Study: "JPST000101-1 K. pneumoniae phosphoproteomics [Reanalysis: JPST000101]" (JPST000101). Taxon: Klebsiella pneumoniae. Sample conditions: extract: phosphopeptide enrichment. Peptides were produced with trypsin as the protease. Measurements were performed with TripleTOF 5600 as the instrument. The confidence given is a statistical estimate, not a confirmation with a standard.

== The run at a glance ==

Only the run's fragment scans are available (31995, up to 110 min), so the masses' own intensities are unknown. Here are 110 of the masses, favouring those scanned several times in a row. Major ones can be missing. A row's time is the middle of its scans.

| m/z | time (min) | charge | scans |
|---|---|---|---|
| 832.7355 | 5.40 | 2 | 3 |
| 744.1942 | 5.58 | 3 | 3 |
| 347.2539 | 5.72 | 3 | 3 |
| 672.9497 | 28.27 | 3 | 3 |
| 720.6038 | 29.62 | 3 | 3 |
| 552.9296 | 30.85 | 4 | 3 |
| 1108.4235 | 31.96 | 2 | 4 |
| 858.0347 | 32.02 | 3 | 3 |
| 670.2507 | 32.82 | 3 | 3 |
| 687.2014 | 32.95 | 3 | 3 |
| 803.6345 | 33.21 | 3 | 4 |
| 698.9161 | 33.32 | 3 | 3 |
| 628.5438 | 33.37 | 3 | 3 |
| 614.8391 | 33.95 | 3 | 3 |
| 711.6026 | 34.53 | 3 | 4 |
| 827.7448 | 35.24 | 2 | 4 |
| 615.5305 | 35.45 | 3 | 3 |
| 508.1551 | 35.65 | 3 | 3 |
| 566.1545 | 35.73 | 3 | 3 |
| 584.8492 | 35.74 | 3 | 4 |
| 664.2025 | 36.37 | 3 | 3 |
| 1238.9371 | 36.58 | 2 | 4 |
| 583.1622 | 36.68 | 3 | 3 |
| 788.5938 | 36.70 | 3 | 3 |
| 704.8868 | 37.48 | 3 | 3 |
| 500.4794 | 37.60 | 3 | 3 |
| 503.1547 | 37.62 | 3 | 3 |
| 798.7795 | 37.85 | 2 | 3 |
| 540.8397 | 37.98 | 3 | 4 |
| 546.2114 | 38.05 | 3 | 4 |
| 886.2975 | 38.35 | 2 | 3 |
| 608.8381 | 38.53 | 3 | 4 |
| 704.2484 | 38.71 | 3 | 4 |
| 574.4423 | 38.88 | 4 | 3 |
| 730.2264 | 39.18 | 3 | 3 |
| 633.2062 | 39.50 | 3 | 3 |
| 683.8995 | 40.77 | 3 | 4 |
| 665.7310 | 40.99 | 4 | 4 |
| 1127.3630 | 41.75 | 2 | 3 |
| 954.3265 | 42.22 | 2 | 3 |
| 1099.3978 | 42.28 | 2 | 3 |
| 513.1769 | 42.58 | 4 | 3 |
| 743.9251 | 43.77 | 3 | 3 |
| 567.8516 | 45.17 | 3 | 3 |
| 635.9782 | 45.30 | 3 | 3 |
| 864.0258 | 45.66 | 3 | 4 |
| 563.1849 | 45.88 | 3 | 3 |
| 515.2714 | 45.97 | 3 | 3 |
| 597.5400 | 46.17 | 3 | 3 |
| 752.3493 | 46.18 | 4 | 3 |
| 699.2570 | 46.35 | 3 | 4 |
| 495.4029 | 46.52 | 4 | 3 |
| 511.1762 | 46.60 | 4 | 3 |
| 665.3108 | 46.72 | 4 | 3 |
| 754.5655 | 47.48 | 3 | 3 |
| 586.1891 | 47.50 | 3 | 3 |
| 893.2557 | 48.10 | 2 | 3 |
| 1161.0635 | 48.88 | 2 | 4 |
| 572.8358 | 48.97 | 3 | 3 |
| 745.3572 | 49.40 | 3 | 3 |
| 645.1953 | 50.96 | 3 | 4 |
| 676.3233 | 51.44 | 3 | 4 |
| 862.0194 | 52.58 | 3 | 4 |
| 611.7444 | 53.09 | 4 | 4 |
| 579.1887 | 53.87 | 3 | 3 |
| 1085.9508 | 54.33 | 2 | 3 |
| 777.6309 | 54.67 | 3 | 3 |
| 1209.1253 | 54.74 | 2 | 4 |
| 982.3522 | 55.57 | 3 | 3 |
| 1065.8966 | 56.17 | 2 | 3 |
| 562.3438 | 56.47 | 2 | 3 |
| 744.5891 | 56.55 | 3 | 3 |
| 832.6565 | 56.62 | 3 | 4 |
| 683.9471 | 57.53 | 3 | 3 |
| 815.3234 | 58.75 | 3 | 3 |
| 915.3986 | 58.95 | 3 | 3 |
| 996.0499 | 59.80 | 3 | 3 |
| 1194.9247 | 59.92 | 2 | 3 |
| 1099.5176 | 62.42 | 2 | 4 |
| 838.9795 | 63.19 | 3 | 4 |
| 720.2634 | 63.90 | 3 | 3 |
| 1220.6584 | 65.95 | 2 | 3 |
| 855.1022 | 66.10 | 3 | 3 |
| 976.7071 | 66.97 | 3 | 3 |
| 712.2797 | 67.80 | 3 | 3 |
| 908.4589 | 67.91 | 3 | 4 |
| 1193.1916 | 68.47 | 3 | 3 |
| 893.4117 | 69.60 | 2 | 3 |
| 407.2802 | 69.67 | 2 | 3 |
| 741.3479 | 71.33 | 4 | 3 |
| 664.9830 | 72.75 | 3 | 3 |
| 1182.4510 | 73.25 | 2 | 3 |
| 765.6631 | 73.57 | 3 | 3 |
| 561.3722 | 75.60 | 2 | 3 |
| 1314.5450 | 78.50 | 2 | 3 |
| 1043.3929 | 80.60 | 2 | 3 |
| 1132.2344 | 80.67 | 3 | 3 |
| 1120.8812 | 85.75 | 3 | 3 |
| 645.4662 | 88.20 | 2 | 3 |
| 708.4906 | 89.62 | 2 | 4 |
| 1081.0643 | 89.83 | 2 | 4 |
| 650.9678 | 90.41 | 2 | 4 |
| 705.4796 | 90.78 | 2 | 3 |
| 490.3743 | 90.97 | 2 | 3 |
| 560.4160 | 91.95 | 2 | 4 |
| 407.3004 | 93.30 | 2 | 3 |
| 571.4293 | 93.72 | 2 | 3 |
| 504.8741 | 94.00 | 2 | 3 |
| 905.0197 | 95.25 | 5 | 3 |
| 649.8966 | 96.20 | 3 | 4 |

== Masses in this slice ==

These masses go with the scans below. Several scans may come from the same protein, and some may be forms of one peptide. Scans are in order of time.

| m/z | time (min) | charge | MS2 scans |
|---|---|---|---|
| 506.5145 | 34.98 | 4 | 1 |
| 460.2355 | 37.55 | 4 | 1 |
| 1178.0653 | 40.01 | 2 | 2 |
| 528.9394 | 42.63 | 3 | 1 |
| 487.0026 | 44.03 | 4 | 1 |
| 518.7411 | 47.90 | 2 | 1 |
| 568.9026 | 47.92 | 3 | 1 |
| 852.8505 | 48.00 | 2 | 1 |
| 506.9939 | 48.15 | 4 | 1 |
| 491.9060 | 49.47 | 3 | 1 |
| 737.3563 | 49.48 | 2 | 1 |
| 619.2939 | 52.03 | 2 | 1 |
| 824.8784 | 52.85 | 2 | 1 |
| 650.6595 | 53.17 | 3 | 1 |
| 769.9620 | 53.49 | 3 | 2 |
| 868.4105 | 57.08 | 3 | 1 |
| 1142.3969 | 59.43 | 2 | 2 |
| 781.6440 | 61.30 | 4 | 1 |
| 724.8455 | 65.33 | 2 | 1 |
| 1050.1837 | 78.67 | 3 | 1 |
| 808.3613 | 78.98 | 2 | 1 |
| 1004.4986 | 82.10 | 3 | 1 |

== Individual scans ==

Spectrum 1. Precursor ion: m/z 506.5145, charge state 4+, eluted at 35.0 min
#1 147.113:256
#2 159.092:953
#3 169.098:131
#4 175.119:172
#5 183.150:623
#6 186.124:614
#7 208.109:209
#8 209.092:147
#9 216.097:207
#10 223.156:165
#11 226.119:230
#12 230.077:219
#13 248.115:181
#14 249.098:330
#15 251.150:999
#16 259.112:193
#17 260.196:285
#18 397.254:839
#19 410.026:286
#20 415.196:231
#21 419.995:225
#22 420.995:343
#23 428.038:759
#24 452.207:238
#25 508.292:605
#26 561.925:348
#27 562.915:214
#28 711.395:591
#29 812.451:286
Ions assigned:
- y1 +K, 147.113
- y2 +L, 260.196
- y3 +H, 397.254
- y5 +WQ, 711.395
- y6 +T, 812.451
- b2 +GK, 186.124
- b4 +ND, 415.196
- y4-NH3, 508.292
- b2-NH3, 169.098
- SQ internal, 216.097
- HL-CO internal, 223.156
- ND internal, 230.077
- HL internal, 251.150
- WQH internal, 452.207
- imm. W, 159.092
Top hit: GKNDNKPLSQETWQHLK
Estimated confidence: probable, 90%
Next best: n/a

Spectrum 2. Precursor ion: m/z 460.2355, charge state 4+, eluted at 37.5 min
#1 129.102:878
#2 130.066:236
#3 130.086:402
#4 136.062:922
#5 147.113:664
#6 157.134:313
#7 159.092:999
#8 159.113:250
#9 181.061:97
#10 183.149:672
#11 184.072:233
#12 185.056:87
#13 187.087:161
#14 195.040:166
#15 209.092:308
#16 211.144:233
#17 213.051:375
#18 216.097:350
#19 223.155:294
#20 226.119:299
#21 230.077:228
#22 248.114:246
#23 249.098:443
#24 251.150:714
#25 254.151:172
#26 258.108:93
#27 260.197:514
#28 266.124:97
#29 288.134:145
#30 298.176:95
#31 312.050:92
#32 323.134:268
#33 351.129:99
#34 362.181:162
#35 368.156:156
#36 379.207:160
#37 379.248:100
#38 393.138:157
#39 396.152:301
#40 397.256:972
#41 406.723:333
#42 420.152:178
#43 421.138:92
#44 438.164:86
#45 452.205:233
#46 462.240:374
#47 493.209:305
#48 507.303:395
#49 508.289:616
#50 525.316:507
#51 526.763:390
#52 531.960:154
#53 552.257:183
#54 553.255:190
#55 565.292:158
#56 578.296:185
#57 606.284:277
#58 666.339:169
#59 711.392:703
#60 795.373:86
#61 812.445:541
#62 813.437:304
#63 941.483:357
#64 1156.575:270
Compared with scan 1, the neutral mass is about 185.12 Da lighter. Recurring here: that scan's y1, y2, y3, y5 and y6. Moved by the same mass: scan 1's b4 to 230.077 (b2 here).
Ions assigned:
- y1 +K, 147.113
- y2 +L, 260.197
- y3 +H, 397.256
- y4 +Q, 525.316
- y5 +W, 711.392
- y6 +T, 812.445
- y6++, 406.723
- y7 +E, 941.483
- y9 +SQ, 1156.575
- b2 +ND, 230.077
- y1-H2O, 129.102
- y1-NH3, 130.086
- y3-H2O, 379.248
- y4-H2O, 507.303
- y4-NH3, 508.289
- y7-H2O++, 462.240
- y8-NH3++, 526.763
- b2-NH3, 213.051
- PL-CO internal, 183.149
- PL internal, 211.144
- SQ internal, 216.097
- HL-CO internal, 223.155
- HL internal, 251.150
- QE internal, 258.108
- QH internal, 266.124
- TW internal, 288.134
- PLS internal, 298.176
- QHL internal, 379.207
- WQH internal, 452.205
- TWQH internal, 553.255
- WQHL internal, 565.292
- imm. W, 159.092
Top hit: NDNKPLSQETWQHLK
Estimated confidence: secure, 99%
Next best: n/a

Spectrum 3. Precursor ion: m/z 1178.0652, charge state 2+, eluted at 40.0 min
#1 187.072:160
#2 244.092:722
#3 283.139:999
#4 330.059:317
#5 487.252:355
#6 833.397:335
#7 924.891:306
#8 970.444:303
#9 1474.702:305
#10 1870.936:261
Ions assigned:
- y5, 487.252
- y9, 833.397
- y10 +H, 970.444
- y15, 1474.702
- b2 +DA, 187.072
- b3 +G, 244.092
- PGQ internal, 283.139
Top hit: DAGIEPGQIGYVNAHGTSTPAGDK
Estimated confidence: probable, 90%
Next best: n/a

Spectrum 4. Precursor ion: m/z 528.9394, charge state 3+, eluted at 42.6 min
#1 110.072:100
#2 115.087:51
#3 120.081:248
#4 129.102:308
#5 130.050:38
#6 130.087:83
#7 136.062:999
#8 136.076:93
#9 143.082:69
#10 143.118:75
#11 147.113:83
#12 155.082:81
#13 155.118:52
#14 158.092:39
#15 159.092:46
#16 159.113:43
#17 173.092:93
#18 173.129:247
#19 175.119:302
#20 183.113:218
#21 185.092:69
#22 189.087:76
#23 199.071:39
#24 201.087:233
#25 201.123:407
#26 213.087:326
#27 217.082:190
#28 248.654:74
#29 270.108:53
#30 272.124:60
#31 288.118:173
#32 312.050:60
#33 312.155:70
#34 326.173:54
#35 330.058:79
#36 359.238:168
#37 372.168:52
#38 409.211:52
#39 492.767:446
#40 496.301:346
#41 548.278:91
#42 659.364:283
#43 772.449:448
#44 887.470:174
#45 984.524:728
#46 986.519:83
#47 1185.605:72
Ions assigned:
- y1 +R, 175.119
- y3 +AI, 359.238
- y4 +H, 496.301
- y4++, 248.654
- y5 +Y, 659.364
- y6 +I, 772.449
- y7 +D, 887.470
- y8 +P, 984.524
- y8++, 492.767
- b2 +LS, 201.123
- y1-NH3, 158.092
- y9-H2O++, 548.278
- b2-H2O, 183.113
- b3-H2O, 312.155
- a2, 173.129
- AA-CO internal, 115.087
- AA internal, 143.082
- EA-CO internal, 173.092
- PD-CO internal, 185.092
- SE-CO internal, 189.087
- SE-H2O internal, 199.071
- EA internal, 201.087
- PD internal, 213.087
- SE internal, 217.082
- SEA-H2O internal, 270.108
- EAA internal, 272.124
- SEA internal, 288.118
- PDI internal, 326.173
- YHA internal, 372.168
- imm. H, 110.072
- imm. Y, 136.076
Top hit: LSEAAEPDIYHAIR
Estimated confidence: secure, 99%
Next best: n/a

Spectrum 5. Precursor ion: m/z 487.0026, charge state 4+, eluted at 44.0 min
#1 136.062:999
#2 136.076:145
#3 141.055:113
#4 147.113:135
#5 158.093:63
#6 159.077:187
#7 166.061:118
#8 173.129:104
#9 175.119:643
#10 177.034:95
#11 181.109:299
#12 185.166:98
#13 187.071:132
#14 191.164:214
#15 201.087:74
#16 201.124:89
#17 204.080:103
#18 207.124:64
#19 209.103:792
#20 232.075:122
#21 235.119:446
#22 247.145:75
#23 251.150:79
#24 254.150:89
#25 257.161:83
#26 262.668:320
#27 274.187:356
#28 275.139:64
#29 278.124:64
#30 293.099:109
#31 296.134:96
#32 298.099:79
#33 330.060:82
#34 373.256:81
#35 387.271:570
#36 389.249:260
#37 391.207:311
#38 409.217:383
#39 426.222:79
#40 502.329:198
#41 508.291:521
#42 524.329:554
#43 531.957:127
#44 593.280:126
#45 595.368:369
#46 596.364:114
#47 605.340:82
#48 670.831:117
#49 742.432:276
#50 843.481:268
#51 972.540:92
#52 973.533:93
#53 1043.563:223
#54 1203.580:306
Ions assigned:
- y1 +R, 175.119
- y2 +V, 274.187
- y3 +L, 387.271
- y4 +H, 524.329
- y4++, 262.668
- y5 +A, 595.368
- y6 +F, 742.432
- y7 +T, 843.481
- y9 +AE, 1043.563
- y11++ +HC[Carbamidomethyl], 670.831
- b2 +HA, 209.103
- b3 +S, 296.134
- b4 +I, 409.217
- b5 +V, 508.291
- b6 +P, 605.340
- y1-NH3, 158.093
- y2-NH3, 257.161
- b3-H2O, 278.124
- b4-H2O, 391.207
- b11-H2O++, 593.280
- a2, 181.109
- AS internal, 159.077
- SI-CO internal, 173.129
- AE internal, 201.087
- SI internal, 201.124
- C[Carbamidomethyl]A-CO internal, 204.080
- PH-CO internal, 207.124
- C[Carbamidomethyl]A internal, 232.075
- PH internal, 235.119
- HL internal, 251.150
- HC[Carbamidomethyl] internal, 298.099
Top hit: HASIVPHC[Carbamidomethyl]AETFAHLVR
Estimated confidence: secure, 99%
Next best: n/a

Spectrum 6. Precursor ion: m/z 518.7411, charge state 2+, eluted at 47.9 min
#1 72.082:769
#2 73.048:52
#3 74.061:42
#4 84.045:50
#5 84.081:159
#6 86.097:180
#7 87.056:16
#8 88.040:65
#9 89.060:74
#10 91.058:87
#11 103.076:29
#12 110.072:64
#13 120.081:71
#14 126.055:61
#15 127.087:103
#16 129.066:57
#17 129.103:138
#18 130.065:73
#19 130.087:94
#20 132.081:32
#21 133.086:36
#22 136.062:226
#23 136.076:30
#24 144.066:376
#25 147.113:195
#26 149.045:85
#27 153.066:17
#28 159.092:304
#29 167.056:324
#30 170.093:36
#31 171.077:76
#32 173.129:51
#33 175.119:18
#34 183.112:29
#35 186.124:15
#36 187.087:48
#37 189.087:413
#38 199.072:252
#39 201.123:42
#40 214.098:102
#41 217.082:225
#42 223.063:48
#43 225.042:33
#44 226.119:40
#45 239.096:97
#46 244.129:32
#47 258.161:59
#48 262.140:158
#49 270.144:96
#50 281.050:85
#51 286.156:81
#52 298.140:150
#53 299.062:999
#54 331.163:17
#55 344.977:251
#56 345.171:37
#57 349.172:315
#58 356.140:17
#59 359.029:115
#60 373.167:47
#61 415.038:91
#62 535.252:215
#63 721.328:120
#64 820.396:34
Ions assigned:
- y1 +K, 147.113
- y2 +D, 262.140
- y3 +S, 349.172
- y4 +W, 535.252
- y5 +W, 721.328
- y6 +V, 820.396
- b2 +DT, 217.082
- y1-H2O, 129.103
- y1-NH3, 130.087
- y2-H2O, 244.129
- y3-H2O, 331.163
- b2-H2O, 199.072
- b3-H2O, 298.140
- a1, 88.040
- a2, 189.087
- TV-CO internal, 173.129
- TV-H2O internal, 183.112
- TV internal, 201.123
- VW-CO internal, 258.161
- VW internal, 286.156
- WW-CO internal, 345.171
- WW internal, 373.167
- imm. V, 72.082
- imm. T, 74.061
- imm. K-NH3, 84.081
- imm. W, 159.092
Top hit: DTVWWSDK
Estimated confidence: secure, 99%
Next best: n/a

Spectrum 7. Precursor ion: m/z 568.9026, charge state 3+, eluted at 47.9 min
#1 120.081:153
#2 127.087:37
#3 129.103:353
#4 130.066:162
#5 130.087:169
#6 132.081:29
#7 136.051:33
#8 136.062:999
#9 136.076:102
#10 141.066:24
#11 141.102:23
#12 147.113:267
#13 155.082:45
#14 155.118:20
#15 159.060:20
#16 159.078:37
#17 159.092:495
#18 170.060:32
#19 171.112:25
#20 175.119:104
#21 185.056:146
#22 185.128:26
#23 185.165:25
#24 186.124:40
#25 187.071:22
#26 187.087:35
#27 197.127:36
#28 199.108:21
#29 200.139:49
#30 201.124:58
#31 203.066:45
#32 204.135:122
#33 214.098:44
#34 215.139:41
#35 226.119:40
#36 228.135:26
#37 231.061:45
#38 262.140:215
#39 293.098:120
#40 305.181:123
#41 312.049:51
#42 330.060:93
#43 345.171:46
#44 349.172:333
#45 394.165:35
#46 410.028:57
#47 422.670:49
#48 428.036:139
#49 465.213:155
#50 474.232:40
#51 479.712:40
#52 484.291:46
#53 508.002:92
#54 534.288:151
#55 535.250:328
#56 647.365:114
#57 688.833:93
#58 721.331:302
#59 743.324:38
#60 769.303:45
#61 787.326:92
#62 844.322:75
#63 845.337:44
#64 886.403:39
Relative to scan 6, the neutral mass is about 668.22 Da heavier. Recurring here: that scan's y1, y2, y3, y4 and y5.
Ions assigned:
- y1 +K, 147.113
- y2 +D, 262.140
- y3 +S, 349.172
- y4 +W, 535.250
- y5 +W, 721.331
- b2 +DD, 231.061
- y1-H2O, 129.103
- y1-NH3, 130.087
- y11-H3PO4++, 688.833
- b7-H3PO4, 787.326
- b7-H3PO4++, 394.165
- a2, 203.066
- DTTR internal, 474.232
- imm. W, 159.092
Top hit: DDTTRDT[Phospho]VWWSDK
Estimated confidence: uncertain, 60%
Next best: DDTT[Phospho]RDTVWWSDK (outside chance, 20%); DDT[Phospho]TRDTVWWSDK (outside chance, 15%)
These differ only in where the modification sits.

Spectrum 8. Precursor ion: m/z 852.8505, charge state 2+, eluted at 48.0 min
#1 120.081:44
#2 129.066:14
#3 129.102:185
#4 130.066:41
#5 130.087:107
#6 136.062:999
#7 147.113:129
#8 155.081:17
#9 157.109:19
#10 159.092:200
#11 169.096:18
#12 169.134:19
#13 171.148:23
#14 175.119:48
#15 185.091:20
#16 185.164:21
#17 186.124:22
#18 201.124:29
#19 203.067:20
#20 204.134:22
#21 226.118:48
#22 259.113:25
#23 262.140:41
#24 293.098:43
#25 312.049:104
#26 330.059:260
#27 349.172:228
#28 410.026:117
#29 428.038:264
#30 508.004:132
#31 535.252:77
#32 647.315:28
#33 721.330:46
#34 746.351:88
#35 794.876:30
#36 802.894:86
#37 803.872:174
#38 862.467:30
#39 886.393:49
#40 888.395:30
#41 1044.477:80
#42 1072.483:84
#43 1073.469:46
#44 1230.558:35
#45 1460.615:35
Against scan 6, the neutral mass is about 668.22 Da heavier. Shared peaks include that scan's y1, y2, y3, y4 and y5.
Ions assigned:
- y1 +K, 147.113
- y2 +D, 262.140
- y3 +S, 349.172
- y4 +W, 535.252
- y5 +W, 721.330
- y10++, 647.315
- y1-H2O, 129.102
- y1-NH3, 130.087
- y12-H3PO4++, 746.351
- b8-H3PO4, 886.393
- b12-H3PO4, 1460.615
- a2, 203.067
- imm. W, 159.092
Top hit: DDT[Phospho]TRDTVWWSDK
Estimated confidence: favoured, 75%
Next best: DDTTRDT[Phospho]VWWSDK (outside chance, 15%); DDTT[Phospho]RDTVWWSDK (outside chance, 10%)
These differ only in where the modification sits.

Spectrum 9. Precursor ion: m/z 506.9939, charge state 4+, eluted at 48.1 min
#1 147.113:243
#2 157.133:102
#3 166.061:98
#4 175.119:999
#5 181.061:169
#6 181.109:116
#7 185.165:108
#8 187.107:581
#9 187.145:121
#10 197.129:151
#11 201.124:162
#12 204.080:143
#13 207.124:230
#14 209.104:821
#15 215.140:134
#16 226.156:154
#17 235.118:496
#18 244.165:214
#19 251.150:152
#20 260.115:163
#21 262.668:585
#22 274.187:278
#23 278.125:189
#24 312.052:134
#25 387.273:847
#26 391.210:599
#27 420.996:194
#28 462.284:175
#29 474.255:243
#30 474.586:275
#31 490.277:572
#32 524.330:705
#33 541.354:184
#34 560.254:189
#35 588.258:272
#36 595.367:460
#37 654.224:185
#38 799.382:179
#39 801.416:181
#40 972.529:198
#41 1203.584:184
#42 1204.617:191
Compared with scan 5, the neutral mass is about 79.97 Da heavier. The peaks in common include that scan's b2, y1, y2, y3, y4, y4++ and y5. Shifted by that mass: that scan's b5 to 588.258.
Ions assigned:
- y1 +R, 175.119
- y2 +V, 274.187
- y3 +L, 387.273
- y4 +H, 524.330
- y4++, 262.668
- y5 +A, 595.367
- y8 +ETF, 972.529
- y10 +C[Carbamidomethyl]A, 1203.584
- b2 +HA, 209.104
- b5 +S[Phospho]IV, 588.258
- b3-H3PO4, 278.125
- b4-H3PO4, 391.210
- b5-H3PO4, 490.277
- a2, 181.109
- VP internal, 197.129
- PH-CO internal, 207.124
- PH internal, 235.118
- HL internal, 251.150
Top hit: HAS[Phospho]IVPHC[Carbamidomethyl]AETFAHLVR
Estimated confidence: secure, 99%
Next best: n/a

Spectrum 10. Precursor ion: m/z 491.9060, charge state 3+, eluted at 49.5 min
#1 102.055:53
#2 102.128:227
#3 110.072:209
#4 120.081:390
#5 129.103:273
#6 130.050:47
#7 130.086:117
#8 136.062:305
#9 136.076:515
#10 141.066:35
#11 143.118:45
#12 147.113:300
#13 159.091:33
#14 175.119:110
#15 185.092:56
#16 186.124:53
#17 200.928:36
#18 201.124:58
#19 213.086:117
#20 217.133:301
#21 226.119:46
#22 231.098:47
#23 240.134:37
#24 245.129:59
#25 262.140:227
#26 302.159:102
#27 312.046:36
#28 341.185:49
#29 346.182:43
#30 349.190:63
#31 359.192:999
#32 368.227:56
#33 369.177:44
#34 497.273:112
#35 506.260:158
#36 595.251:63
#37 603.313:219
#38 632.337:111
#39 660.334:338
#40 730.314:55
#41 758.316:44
Ions assigned:
- y1 +K, 147.113
- y2 +D, 262.140
- y3 +P, 359.192
- y4 +F, 506.260
- y5 +P, 603.313
- y5++, 302.159
- b2 +KG, 186.124
- b5 +S[Phospho]IE, 595.251
- b6 +Y, 758.316
- y1-H2O, 129.103
- y1-NH3, 130.086
- y3-H2O, 341.185
- b4-H3PO4, 368.227
- b5-H3PO4, 497.273
- b6-H3PO4, 660.334
- a6, 730.314
- PD-CO internal, 185.092
- PD internal, 213.086
- PF-CO internal, 217.133
- PF internal, 245.129
- imm. E, 102.055
- imm. F, 120.081
- imm. Y, 136.076
Top hit: KGS[Phospho]IEYIPFPDK
Estimated confidence: secure, 99%
Next best: n/a

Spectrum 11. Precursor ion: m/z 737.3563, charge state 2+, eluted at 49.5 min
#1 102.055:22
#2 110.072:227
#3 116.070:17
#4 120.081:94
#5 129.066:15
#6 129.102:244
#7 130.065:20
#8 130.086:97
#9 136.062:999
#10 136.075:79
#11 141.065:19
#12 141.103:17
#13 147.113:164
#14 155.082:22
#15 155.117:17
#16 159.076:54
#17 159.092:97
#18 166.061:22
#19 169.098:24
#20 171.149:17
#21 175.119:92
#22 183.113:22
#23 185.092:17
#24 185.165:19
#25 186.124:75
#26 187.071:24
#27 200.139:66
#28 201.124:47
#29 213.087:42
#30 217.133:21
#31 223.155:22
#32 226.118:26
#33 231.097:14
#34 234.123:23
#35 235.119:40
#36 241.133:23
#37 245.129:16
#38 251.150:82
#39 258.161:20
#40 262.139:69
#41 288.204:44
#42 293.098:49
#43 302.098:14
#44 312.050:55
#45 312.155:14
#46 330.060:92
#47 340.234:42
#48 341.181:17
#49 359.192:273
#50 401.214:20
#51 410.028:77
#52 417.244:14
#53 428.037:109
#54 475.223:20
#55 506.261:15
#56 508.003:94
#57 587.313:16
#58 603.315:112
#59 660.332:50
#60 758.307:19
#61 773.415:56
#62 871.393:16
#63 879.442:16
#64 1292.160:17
The same neutral mass as scan 10, in a different charge state and at about the same time. The peaks in common include that scan's b2, b6, y1, y2, y3, y4 and y5.
Ions assigned:
- y1 +K, 147.113
- y2 +D, 262.139
- y3 +P, 359.192
- y4 +F, 506.261
- y5 +P, 603.315
- b2 +KG, 186.124
- b6, 758.307
- b7 +I, 871.393
- y1-H2O, 129.102
- y1-NH3, 130.086
- y3-H2O, 341.181
- b2-NH3, 169.098
- b6-H3PO4, 660.332
- b7-H3PO4, 773.415
- imm. E, 102.055
- imm. F, 120.081
- imm. Y, 136.075
Top hit: KGS[Phospho]IEYIPFPDK
Estimated confidence: probable, 95%
Next best: n/a

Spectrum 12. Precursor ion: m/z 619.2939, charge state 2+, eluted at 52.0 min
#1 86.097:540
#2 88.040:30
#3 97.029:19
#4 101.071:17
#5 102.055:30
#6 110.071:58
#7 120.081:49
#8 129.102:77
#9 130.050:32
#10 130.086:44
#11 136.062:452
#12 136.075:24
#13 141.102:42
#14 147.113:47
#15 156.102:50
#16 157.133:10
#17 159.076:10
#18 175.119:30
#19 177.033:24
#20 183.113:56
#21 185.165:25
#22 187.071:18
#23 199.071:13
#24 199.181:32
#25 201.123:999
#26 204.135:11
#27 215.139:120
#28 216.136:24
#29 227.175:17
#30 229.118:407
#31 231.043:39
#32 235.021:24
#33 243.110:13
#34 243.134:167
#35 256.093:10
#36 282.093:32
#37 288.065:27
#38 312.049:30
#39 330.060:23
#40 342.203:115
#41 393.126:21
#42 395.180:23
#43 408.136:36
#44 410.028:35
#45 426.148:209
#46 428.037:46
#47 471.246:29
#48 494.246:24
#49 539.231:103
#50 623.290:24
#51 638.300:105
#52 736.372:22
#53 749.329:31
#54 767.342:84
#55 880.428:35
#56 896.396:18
Ions assigned:
- y1 +K, 147.113
- y4 +VIC[Glutathione], 767.342
- b2 +DI, 229.118
- b3 +L, 342.203
- b4 +E, 471.246
- y1-H2O, 129.102
- y1-NH3, 130.086
- y4-H2O, 749.329
- a1, 88.040
- a2, 201.123
- IL-CO internal, 199.181
- LE-CO internal, 215.139
- IL internal, 227.175
- LE internal, 243.134
- imm. L/I, 86.097
- imm. E, 102.055
Top hit: DILEVIC[Glutathione]K
Estimated confidence: probable, 85%
Next best: other (outside chance, 15%)

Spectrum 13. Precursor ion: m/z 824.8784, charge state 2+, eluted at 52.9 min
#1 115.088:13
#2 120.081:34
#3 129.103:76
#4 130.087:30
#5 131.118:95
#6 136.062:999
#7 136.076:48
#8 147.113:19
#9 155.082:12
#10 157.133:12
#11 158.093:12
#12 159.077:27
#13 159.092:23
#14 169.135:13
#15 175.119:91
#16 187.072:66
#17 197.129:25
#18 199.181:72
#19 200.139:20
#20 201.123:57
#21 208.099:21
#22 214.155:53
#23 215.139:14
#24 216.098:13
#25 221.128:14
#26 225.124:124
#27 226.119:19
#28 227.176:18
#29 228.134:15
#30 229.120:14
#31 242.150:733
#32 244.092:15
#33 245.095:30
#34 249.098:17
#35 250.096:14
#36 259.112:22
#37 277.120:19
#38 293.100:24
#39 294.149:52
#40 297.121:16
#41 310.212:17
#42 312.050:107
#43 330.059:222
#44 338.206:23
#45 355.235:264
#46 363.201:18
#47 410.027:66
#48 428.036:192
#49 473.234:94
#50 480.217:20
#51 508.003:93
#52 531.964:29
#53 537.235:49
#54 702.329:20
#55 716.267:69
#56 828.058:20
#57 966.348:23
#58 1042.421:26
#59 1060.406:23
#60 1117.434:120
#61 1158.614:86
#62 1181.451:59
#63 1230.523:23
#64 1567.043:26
Ions assigned:
- y1 +K, 147.113
- y2 +M[Oxidation], 294.149
- y4 +GE, 480.217
- y5 +G, 537.235
- y7 +WY[Phospho], 966.348
- b2 +IQ, 242.150
- b3 +L, 355.235
- y1-H2O, 129.103
- y1-NH3, 130.087
- y2-NH3, 277.120
- y5-CH4SO, 473.234
- y6-CH4SO, 716.267
- y10-CH4SO, 1117.434
- y11-CH4SO, 1230.523
- b2-NH3, 225.124
- b3-NH3, 338.206
- a2, 214.155
- GGT internal, 216.098
- IGG internal, 228.134
- GGE internal, 244.092
- imm. Y, 136.076
- imm. W, 159.092
Top hit: IQLIGGTWY[Phospho]GGEM[Oxidation]K
Estimated confidence: probable, 90%
Next best: IQLIGGT[Phospho]WYGGEM[Oxidation]K (outside chance, 5%)
These differ only in where the modification sits.

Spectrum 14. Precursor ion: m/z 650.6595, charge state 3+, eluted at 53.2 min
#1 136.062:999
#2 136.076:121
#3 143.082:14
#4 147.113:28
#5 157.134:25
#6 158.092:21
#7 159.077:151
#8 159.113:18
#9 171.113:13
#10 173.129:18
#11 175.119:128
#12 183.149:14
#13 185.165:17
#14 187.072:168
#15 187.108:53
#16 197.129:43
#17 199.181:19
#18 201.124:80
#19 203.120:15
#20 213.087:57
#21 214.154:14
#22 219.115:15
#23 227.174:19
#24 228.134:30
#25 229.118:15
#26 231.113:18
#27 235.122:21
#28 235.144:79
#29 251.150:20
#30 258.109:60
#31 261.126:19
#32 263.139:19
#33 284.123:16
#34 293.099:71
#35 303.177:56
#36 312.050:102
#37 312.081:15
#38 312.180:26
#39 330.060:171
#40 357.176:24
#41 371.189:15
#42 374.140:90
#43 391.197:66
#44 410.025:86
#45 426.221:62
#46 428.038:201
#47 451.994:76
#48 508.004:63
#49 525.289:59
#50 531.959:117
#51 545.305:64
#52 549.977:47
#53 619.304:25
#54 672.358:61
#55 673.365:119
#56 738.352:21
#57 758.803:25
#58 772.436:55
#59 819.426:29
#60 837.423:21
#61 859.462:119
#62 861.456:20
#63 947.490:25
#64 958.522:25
Ions assigned:
- y1 +R, 175.119
- y2 +Q, 303.177
- y4 +LE, 545.305
- y5 +Q, 673.365
- y6 +V, 772.436
- y7 +S, 859.462
- y8 +V, 958.522
- b2 +YV, 263.139
- b3 +Q, 391.197
- b5 +ID, 619.304
- y1-NH3, 158.092
- a2, 235.144
- QID internal, 357.176
- QLE internal, 371.189
- PEM[Oxidation] internal, 374.140
- imm. Y, 136.076
Top hit: YVQIDPEM[Oxidation]VSVQLEQR
Estimated confidence: secure, 99%
Next best: n/a

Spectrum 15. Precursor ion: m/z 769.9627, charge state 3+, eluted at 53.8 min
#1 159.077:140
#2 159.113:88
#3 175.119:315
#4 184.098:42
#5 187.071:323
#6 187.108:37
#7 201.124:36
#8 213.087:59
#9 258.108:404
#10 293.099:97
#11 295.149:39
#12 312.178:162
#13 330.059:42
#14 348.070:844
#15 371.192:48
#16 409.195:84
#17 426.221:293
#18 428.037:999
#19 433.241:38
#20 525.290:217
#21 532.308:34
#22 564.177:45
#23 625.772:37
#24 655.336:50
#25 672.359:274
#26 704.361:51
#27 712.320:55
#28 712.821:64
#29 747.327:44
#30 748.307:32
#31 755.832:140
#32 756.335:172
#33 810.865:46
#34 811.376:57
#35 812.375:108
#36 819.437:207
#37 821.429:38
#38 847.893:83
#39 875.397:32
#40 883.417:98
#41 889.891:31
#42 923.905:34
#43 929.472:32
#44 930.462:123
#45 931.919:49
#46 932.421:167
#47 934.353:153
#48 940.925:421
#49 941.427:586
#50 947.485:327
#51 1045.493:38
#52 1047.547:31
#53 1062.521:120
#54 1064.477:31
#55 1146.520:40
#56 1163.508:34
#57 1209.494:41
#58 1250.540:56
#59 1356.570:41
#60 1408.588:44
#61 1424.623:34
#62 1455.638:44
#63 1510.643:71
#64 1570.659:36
Ions assigned: no ion series assigned
Top hit: no peptide assigned

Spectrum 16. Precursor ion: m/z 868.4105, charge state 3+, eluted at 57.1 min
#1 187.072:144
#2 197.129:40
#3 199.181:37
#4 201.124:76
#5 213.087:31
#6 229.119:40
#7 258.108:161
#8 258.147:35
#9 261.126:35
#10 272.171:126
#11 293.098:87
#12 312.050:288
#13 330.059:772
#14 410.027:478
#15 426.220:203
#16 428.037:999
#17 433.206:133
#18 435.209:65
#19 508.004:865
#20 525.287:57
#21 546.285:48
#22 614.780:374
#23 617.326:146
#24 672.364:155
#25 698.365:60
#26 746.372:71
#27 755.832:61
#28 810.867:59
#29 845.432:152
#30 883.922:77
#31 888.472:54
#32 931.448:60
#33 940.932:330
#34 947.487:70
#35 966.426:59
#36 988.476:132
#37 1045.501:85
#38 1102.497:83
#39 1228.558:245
Ions assigned:
- y3 +EER, 433.206
- y4 +I, 546.285
- y5 +A, 617.326
- y6 +E, 746.372
- y8 +GQ, 931.448
- y9 +G, 988.476
- y10 +N, 1102.497
- b6, 698.365
- b7 +F, 845.432
- b9 +AE, 1045.501
Top hit: ARNDQLFAEIDDLNGGQEAIEER
Estimated confidence: probable, 90%
Next best: n/a

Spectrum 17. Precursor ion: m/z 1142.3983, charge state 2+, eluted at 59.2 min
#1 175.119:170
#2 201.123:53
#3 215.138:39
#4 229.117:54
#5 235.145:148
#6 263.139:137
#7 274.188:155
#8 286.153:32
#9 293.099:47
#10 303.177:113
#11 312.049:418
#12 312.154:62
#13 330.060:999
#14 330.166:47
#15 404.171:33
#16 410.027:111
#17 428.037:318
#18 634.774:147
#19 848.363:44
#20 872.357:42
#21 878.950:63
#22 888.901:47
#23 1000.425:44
Ions assigned: no ion series assigned
Top hit: unassigned

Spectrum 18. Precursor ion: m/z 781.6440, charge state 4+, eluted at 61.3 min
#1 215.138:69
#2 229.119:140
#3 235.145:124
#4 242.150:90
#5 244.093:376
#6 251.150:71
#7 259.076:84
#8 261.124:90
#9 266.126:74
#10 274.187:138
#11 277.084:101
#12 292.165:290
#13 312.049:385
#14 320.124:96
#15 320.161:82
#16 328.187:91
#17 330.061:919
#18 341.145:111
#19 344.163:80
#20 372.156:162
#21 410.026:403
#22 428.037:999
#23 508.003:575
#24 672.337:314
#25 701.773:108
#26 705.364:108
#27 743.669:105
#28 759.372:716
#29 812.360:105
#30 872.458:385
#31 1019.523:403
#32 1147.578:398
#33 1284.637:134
Ions assigned:
- y6, 672.337
- y7 +S, 759.372
- y8 +L, 872.458
- y9 +F, 1019.523
- y10 +Q, 1147.578
- y11 +H, 1284.637
- b3 +DAG, 244.093
- AHG internal, 266.126
- GFD internal, 320.124
- DLV internal, 328.187
Top hit: DAGFDLVELHSAHGYLLHQFLSPSANQR isolated at M+1
Estimated confidence: probable, 90%
Next best: n/a

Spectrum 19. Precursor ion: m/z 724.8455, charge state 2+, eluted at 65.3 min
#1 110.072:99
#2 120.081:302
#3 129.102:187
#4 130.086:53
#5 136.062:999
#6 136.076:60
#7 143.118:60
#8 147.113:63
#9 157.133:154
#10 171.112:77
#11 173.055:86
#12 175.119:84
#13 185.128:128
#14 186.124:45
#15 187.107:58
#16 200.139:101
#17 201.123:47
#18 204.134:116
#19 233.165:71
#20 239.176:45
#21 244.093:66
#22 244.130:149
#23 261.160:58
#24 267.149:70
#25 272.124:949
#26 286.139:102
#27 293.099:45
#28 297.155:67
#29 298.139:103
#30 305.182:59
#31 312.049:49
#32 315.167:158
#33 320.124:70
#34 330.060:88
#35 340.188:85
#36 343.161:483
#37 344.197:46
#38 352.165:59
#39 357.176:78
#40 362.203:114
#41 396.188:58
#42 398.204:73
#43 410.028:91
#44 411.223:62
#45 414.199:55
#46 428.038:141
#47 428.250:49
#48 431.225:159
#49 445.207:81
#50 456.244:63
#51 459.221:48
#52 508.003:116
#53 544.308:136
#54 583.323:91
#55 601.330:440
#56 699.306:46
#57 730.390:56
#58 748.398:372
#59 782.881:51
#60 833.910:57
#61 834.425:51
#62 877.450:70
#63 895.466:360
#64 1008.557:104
Ions assigned:
- y1 +K, 147.113
- y2 +G, 204.134
- y3 +T, 305.182
- y4 +G, 362.203
- y7 +GLS[Phospho], 699.306
- b2 +GD, 173.055
- b3 +V, 272.124
- b4 +A, 343.161
- b5 +I, 456.244
- y1-H2O, 129.102
- y1-NH3, 130.086
- y2-H2O, 186.124
- y2-NH3, 187.107
- y5-H3PO4, 431.225
- y6-H3PO4, 544.308
- y7-H3PO4, 601.330
- y8-H3PO4, 748.398
- y9-H3PO4, 895.466
- y10-H3PO4, 1008.557
- a3, 244.130
- a4, 315.167
- a5, 428.250
- VA-CO internal, 143.118
- AI-CO internal, 157.133
- VA internal, 171.112
- AI internal, 185.128
- IF-CO internal, 233.165
- IF internal, 261.160
- DVA internal, 286.139
- FFG internal, 352.165
- imm. F, 120.081
Top hit: GDVAIFFGLS[Phospho]GTGK
Estimated confidence: uncertain, 50%
Next best: GDVALFFGLS[Phospho]GTGK (uncertain, 50%)
These differ only by I and L, which have the same mass.

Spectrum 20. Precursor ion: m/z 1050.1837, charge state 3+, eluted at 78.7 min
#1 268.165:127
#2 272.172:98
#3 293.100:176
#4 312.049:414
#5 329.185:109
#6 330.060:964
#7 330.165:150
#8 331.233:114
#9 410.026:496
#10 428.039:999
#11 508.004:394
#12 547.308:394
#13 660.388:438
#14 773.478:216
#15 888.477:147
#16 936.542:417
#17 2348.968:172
Ions assigned:
- y3 +LAK, 331.233
- y5 +SE, 547.308
- y6 +I, 660.388
- y7 +L, 773.478
- y8 +Y, 936.542
- PIG internal, 268.165
- ISE internal, 330.165
Top hit: VSPIGSFQNVDNGPNEEEDALYLISELAK
Estimated confidence: uncertain, 60%
Next best: other (uncertain, 40%)

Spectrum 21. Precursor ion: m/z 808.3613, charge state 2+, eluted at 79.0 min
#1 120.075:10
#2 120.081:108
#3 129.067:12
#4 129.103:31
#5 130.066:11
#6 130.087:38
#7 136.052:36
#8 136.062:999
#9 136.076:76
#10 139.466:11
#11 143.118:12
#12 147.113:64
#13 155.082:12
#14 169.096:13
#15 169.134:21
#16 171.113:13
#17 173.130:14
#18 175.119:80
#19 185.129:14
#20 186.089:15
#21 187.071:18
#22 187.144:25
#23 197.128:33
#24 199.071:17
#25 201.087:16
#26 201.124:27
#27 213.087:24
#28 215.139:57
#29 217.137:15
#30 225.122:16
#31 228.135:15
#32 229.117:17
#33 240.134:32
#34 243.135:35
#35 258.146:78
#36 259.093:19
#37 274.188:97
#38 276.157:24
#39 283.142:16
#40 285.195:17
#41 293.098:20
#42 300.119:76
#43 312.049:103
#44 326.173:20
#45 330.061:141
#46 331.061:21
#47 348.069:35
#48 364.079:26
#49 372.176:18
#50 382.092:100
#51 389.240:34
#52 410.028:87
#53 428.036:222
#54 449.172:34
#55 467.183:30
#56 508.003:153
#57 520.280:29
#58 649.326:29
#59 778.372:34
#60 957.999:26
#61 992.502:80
Ions assigned: no ion series assigned
Top hit: none found

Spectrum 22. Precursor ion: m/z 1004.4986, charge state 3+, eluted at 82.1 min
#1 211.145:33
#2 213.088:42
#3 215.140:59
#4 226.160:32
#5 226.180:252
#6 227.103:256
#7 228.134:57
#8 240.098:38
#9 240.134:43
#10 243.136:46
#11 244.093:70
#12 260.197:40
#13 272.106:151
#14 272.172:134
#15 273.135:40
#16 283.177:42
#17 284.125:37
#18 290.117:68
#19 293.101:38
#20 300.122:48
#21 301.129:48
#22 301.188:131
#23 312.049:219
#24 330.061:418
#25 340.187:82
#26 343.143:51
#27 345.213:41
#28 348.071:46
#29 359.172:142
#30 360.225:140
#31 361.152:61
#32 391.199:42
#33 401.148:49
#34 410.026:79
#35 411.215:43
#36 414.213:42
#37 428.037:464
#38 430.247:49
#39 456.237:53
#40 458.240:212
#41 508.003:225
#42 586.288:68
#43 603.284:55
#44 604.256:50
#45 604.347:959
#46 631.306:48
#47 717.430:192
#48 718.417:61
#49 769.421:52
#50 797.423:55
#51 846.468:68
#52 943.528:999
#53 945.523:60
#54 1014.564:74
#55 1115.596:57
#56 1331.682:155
Ions assigned:
- y4, 360.225
- y6 +PF, 604.347
- y7 +L, 717.430
- y8 +E, 846.468
- y9 +P, 943.528
- y10 +A, 1014.564
- y13 +TDT, 1331.682
- b3 +MAS, 290.117
- b4 +A, 361.152
- b6 +IE, 603.284
- b3-H2O, 272.106
- b4-H2O, 343.143
- LP internal, 211.145
- LT internal, 215.140
- PE internal, 227.103
- IN internal, 228.134
- IE internal, 243.136
- NW-CO internal, 273.135
- NW internal, 301.129
- PEL internal, 340.187
- PFGG internal, 359.172
- YIN internal, 391.199
- INW internal, 414.213
- PFGGV internal, 458.240
Top hit: MASAIETGMVYINWLTDTAPELPFGGVK
Estimated confidence: probable, 90%
Next best: n/a

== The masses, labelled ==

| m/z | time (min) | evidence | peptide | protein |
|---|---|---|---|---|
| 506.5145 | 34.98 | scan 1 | GKNDNKPLSQETWQHLK | Phosphoenolpyruvate carboxykinase (ATP) (A0A2X3CVY7) |
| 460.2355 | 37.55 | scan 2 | NDNKPLSQETWQHLK | Phosphoenolpyruvate carboxykinase (ATP) (A0A2X3CVY7) |
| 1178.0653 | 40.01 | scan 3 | DAGIEPGQIGYVNAHGTSTPAGDK | 3-oxoacyl-[acyl-carrier-protein] synthase 2 (A0A377XRE6) |
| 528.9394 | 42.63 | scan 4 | LSEAAEPDIYHAIR | Phosphoenolpyruvate carboxykinase (ATP) (A0A2X3CVY7) |
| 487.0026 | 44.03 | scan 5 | HASIVPHC[Carbamidomethyl]AETFAHLVR | NAD-dependent succinate-semialdehyde dehydrogenase (A0AAW8AH77) |
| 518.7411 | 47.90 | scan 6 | DTVWWSDK | Phosphoenolpyruvate carboxykinase (ATP) (A0A2X3CVY7) |
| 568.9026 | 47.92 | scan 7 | DDTTRDT[Phospho]VWWSDK (site uncertain) | Phosphoenolpyruvate carboxykinase (ATP) (A0A2X3CVY7) |
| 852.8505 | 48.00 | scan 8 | DDT[Phospho]TRDTVWWSDK (site uncertain) | Phosphoenolpyruvate carboxykinase (ATP) (A0A2X3CVY7) |
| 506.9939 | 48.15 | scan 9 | HAS[Phospho]IVPHC[Carbamidomethyl]AETFAHLVR | NAD-dependent succinate-semialdehyde dehydrogenase (A0AAW8AH77) |
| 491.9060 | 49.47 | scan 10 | KGS[Phospho]IEYIPFPDK | hldD |
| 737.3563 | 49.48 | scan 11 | KGS[Phospho]IEYIPFPDK | hldD |
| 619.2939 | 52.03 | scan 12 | DILEVIC[Glutathione]K | minE |
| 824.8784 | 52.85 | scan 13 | IQLIGGTWY[Phospho]GGEM[Oxidation]K (site uncertain) | Phosphoenolpyruvate carboxykinase (ATP) (A0A2X3CVY7) |
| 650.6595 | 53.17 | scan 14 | YVQIDPEM[Oxidation]VSVQLEQR | minE |
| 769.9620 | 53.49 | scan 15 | unknown | - |
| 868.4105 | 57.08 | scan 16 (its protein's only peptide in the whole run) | ARNDQLFAEIDDLNGGQEAIEER | ftsB (rests on one peptide) |
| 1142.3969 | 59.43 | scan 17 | unknown | - |
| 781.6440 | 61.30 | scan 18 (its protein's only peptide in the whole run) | DAGFDLVELHSAHGYLLHQFLSPSANQR isolated at M+1 | nemA (rests on one peptide) |
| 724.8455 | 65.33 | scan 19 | GDVAIFFGLS[Phospho]GTGK (I or L uncertain) | Phosphoenolpyruvate carboxykinase (ATP) (A0A2X3CVY7) |
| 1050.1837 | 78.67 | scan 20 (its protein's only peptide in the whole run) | VSPIGSFQNVDNGPNEEEDALYLISELAK (uncertain) | nemA, if the peptide is right (rests on one peptide) |
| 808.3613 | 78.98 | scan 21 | unknown | - |
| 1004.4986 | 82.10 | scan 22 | MASAIETGMVYINWLTDTAPELPFGGVK | NAD-dependent succinate-semialdehyde dehydrogenase (A0AAW8AH77) |

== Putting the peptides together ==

- Scans 1, 2, 4, 6, 7, 8, 13 and 19: 7 peptides of Phosphoenolpyruvate carboxykinase (ATP) (pckA_2, A0A2X3CVY7). These scans cover residues 75-87, 90-106, 199-212, 241-254 and 292-305 of its 540 residues.
- Scans 5, 9 and 22: 2 peptides of NAD-dependent succinate-semialdehyde dehydrogenase (Q6294_23510, A0AAW8AH77). These scans cover residues 156-172 and 403-430 of its 456 residues.
- Scans 12 and 14: 2 peptides of Cell division topological specificity factor (minE, A6TAX5). These scans cover residues 45-68 of its 89 residues.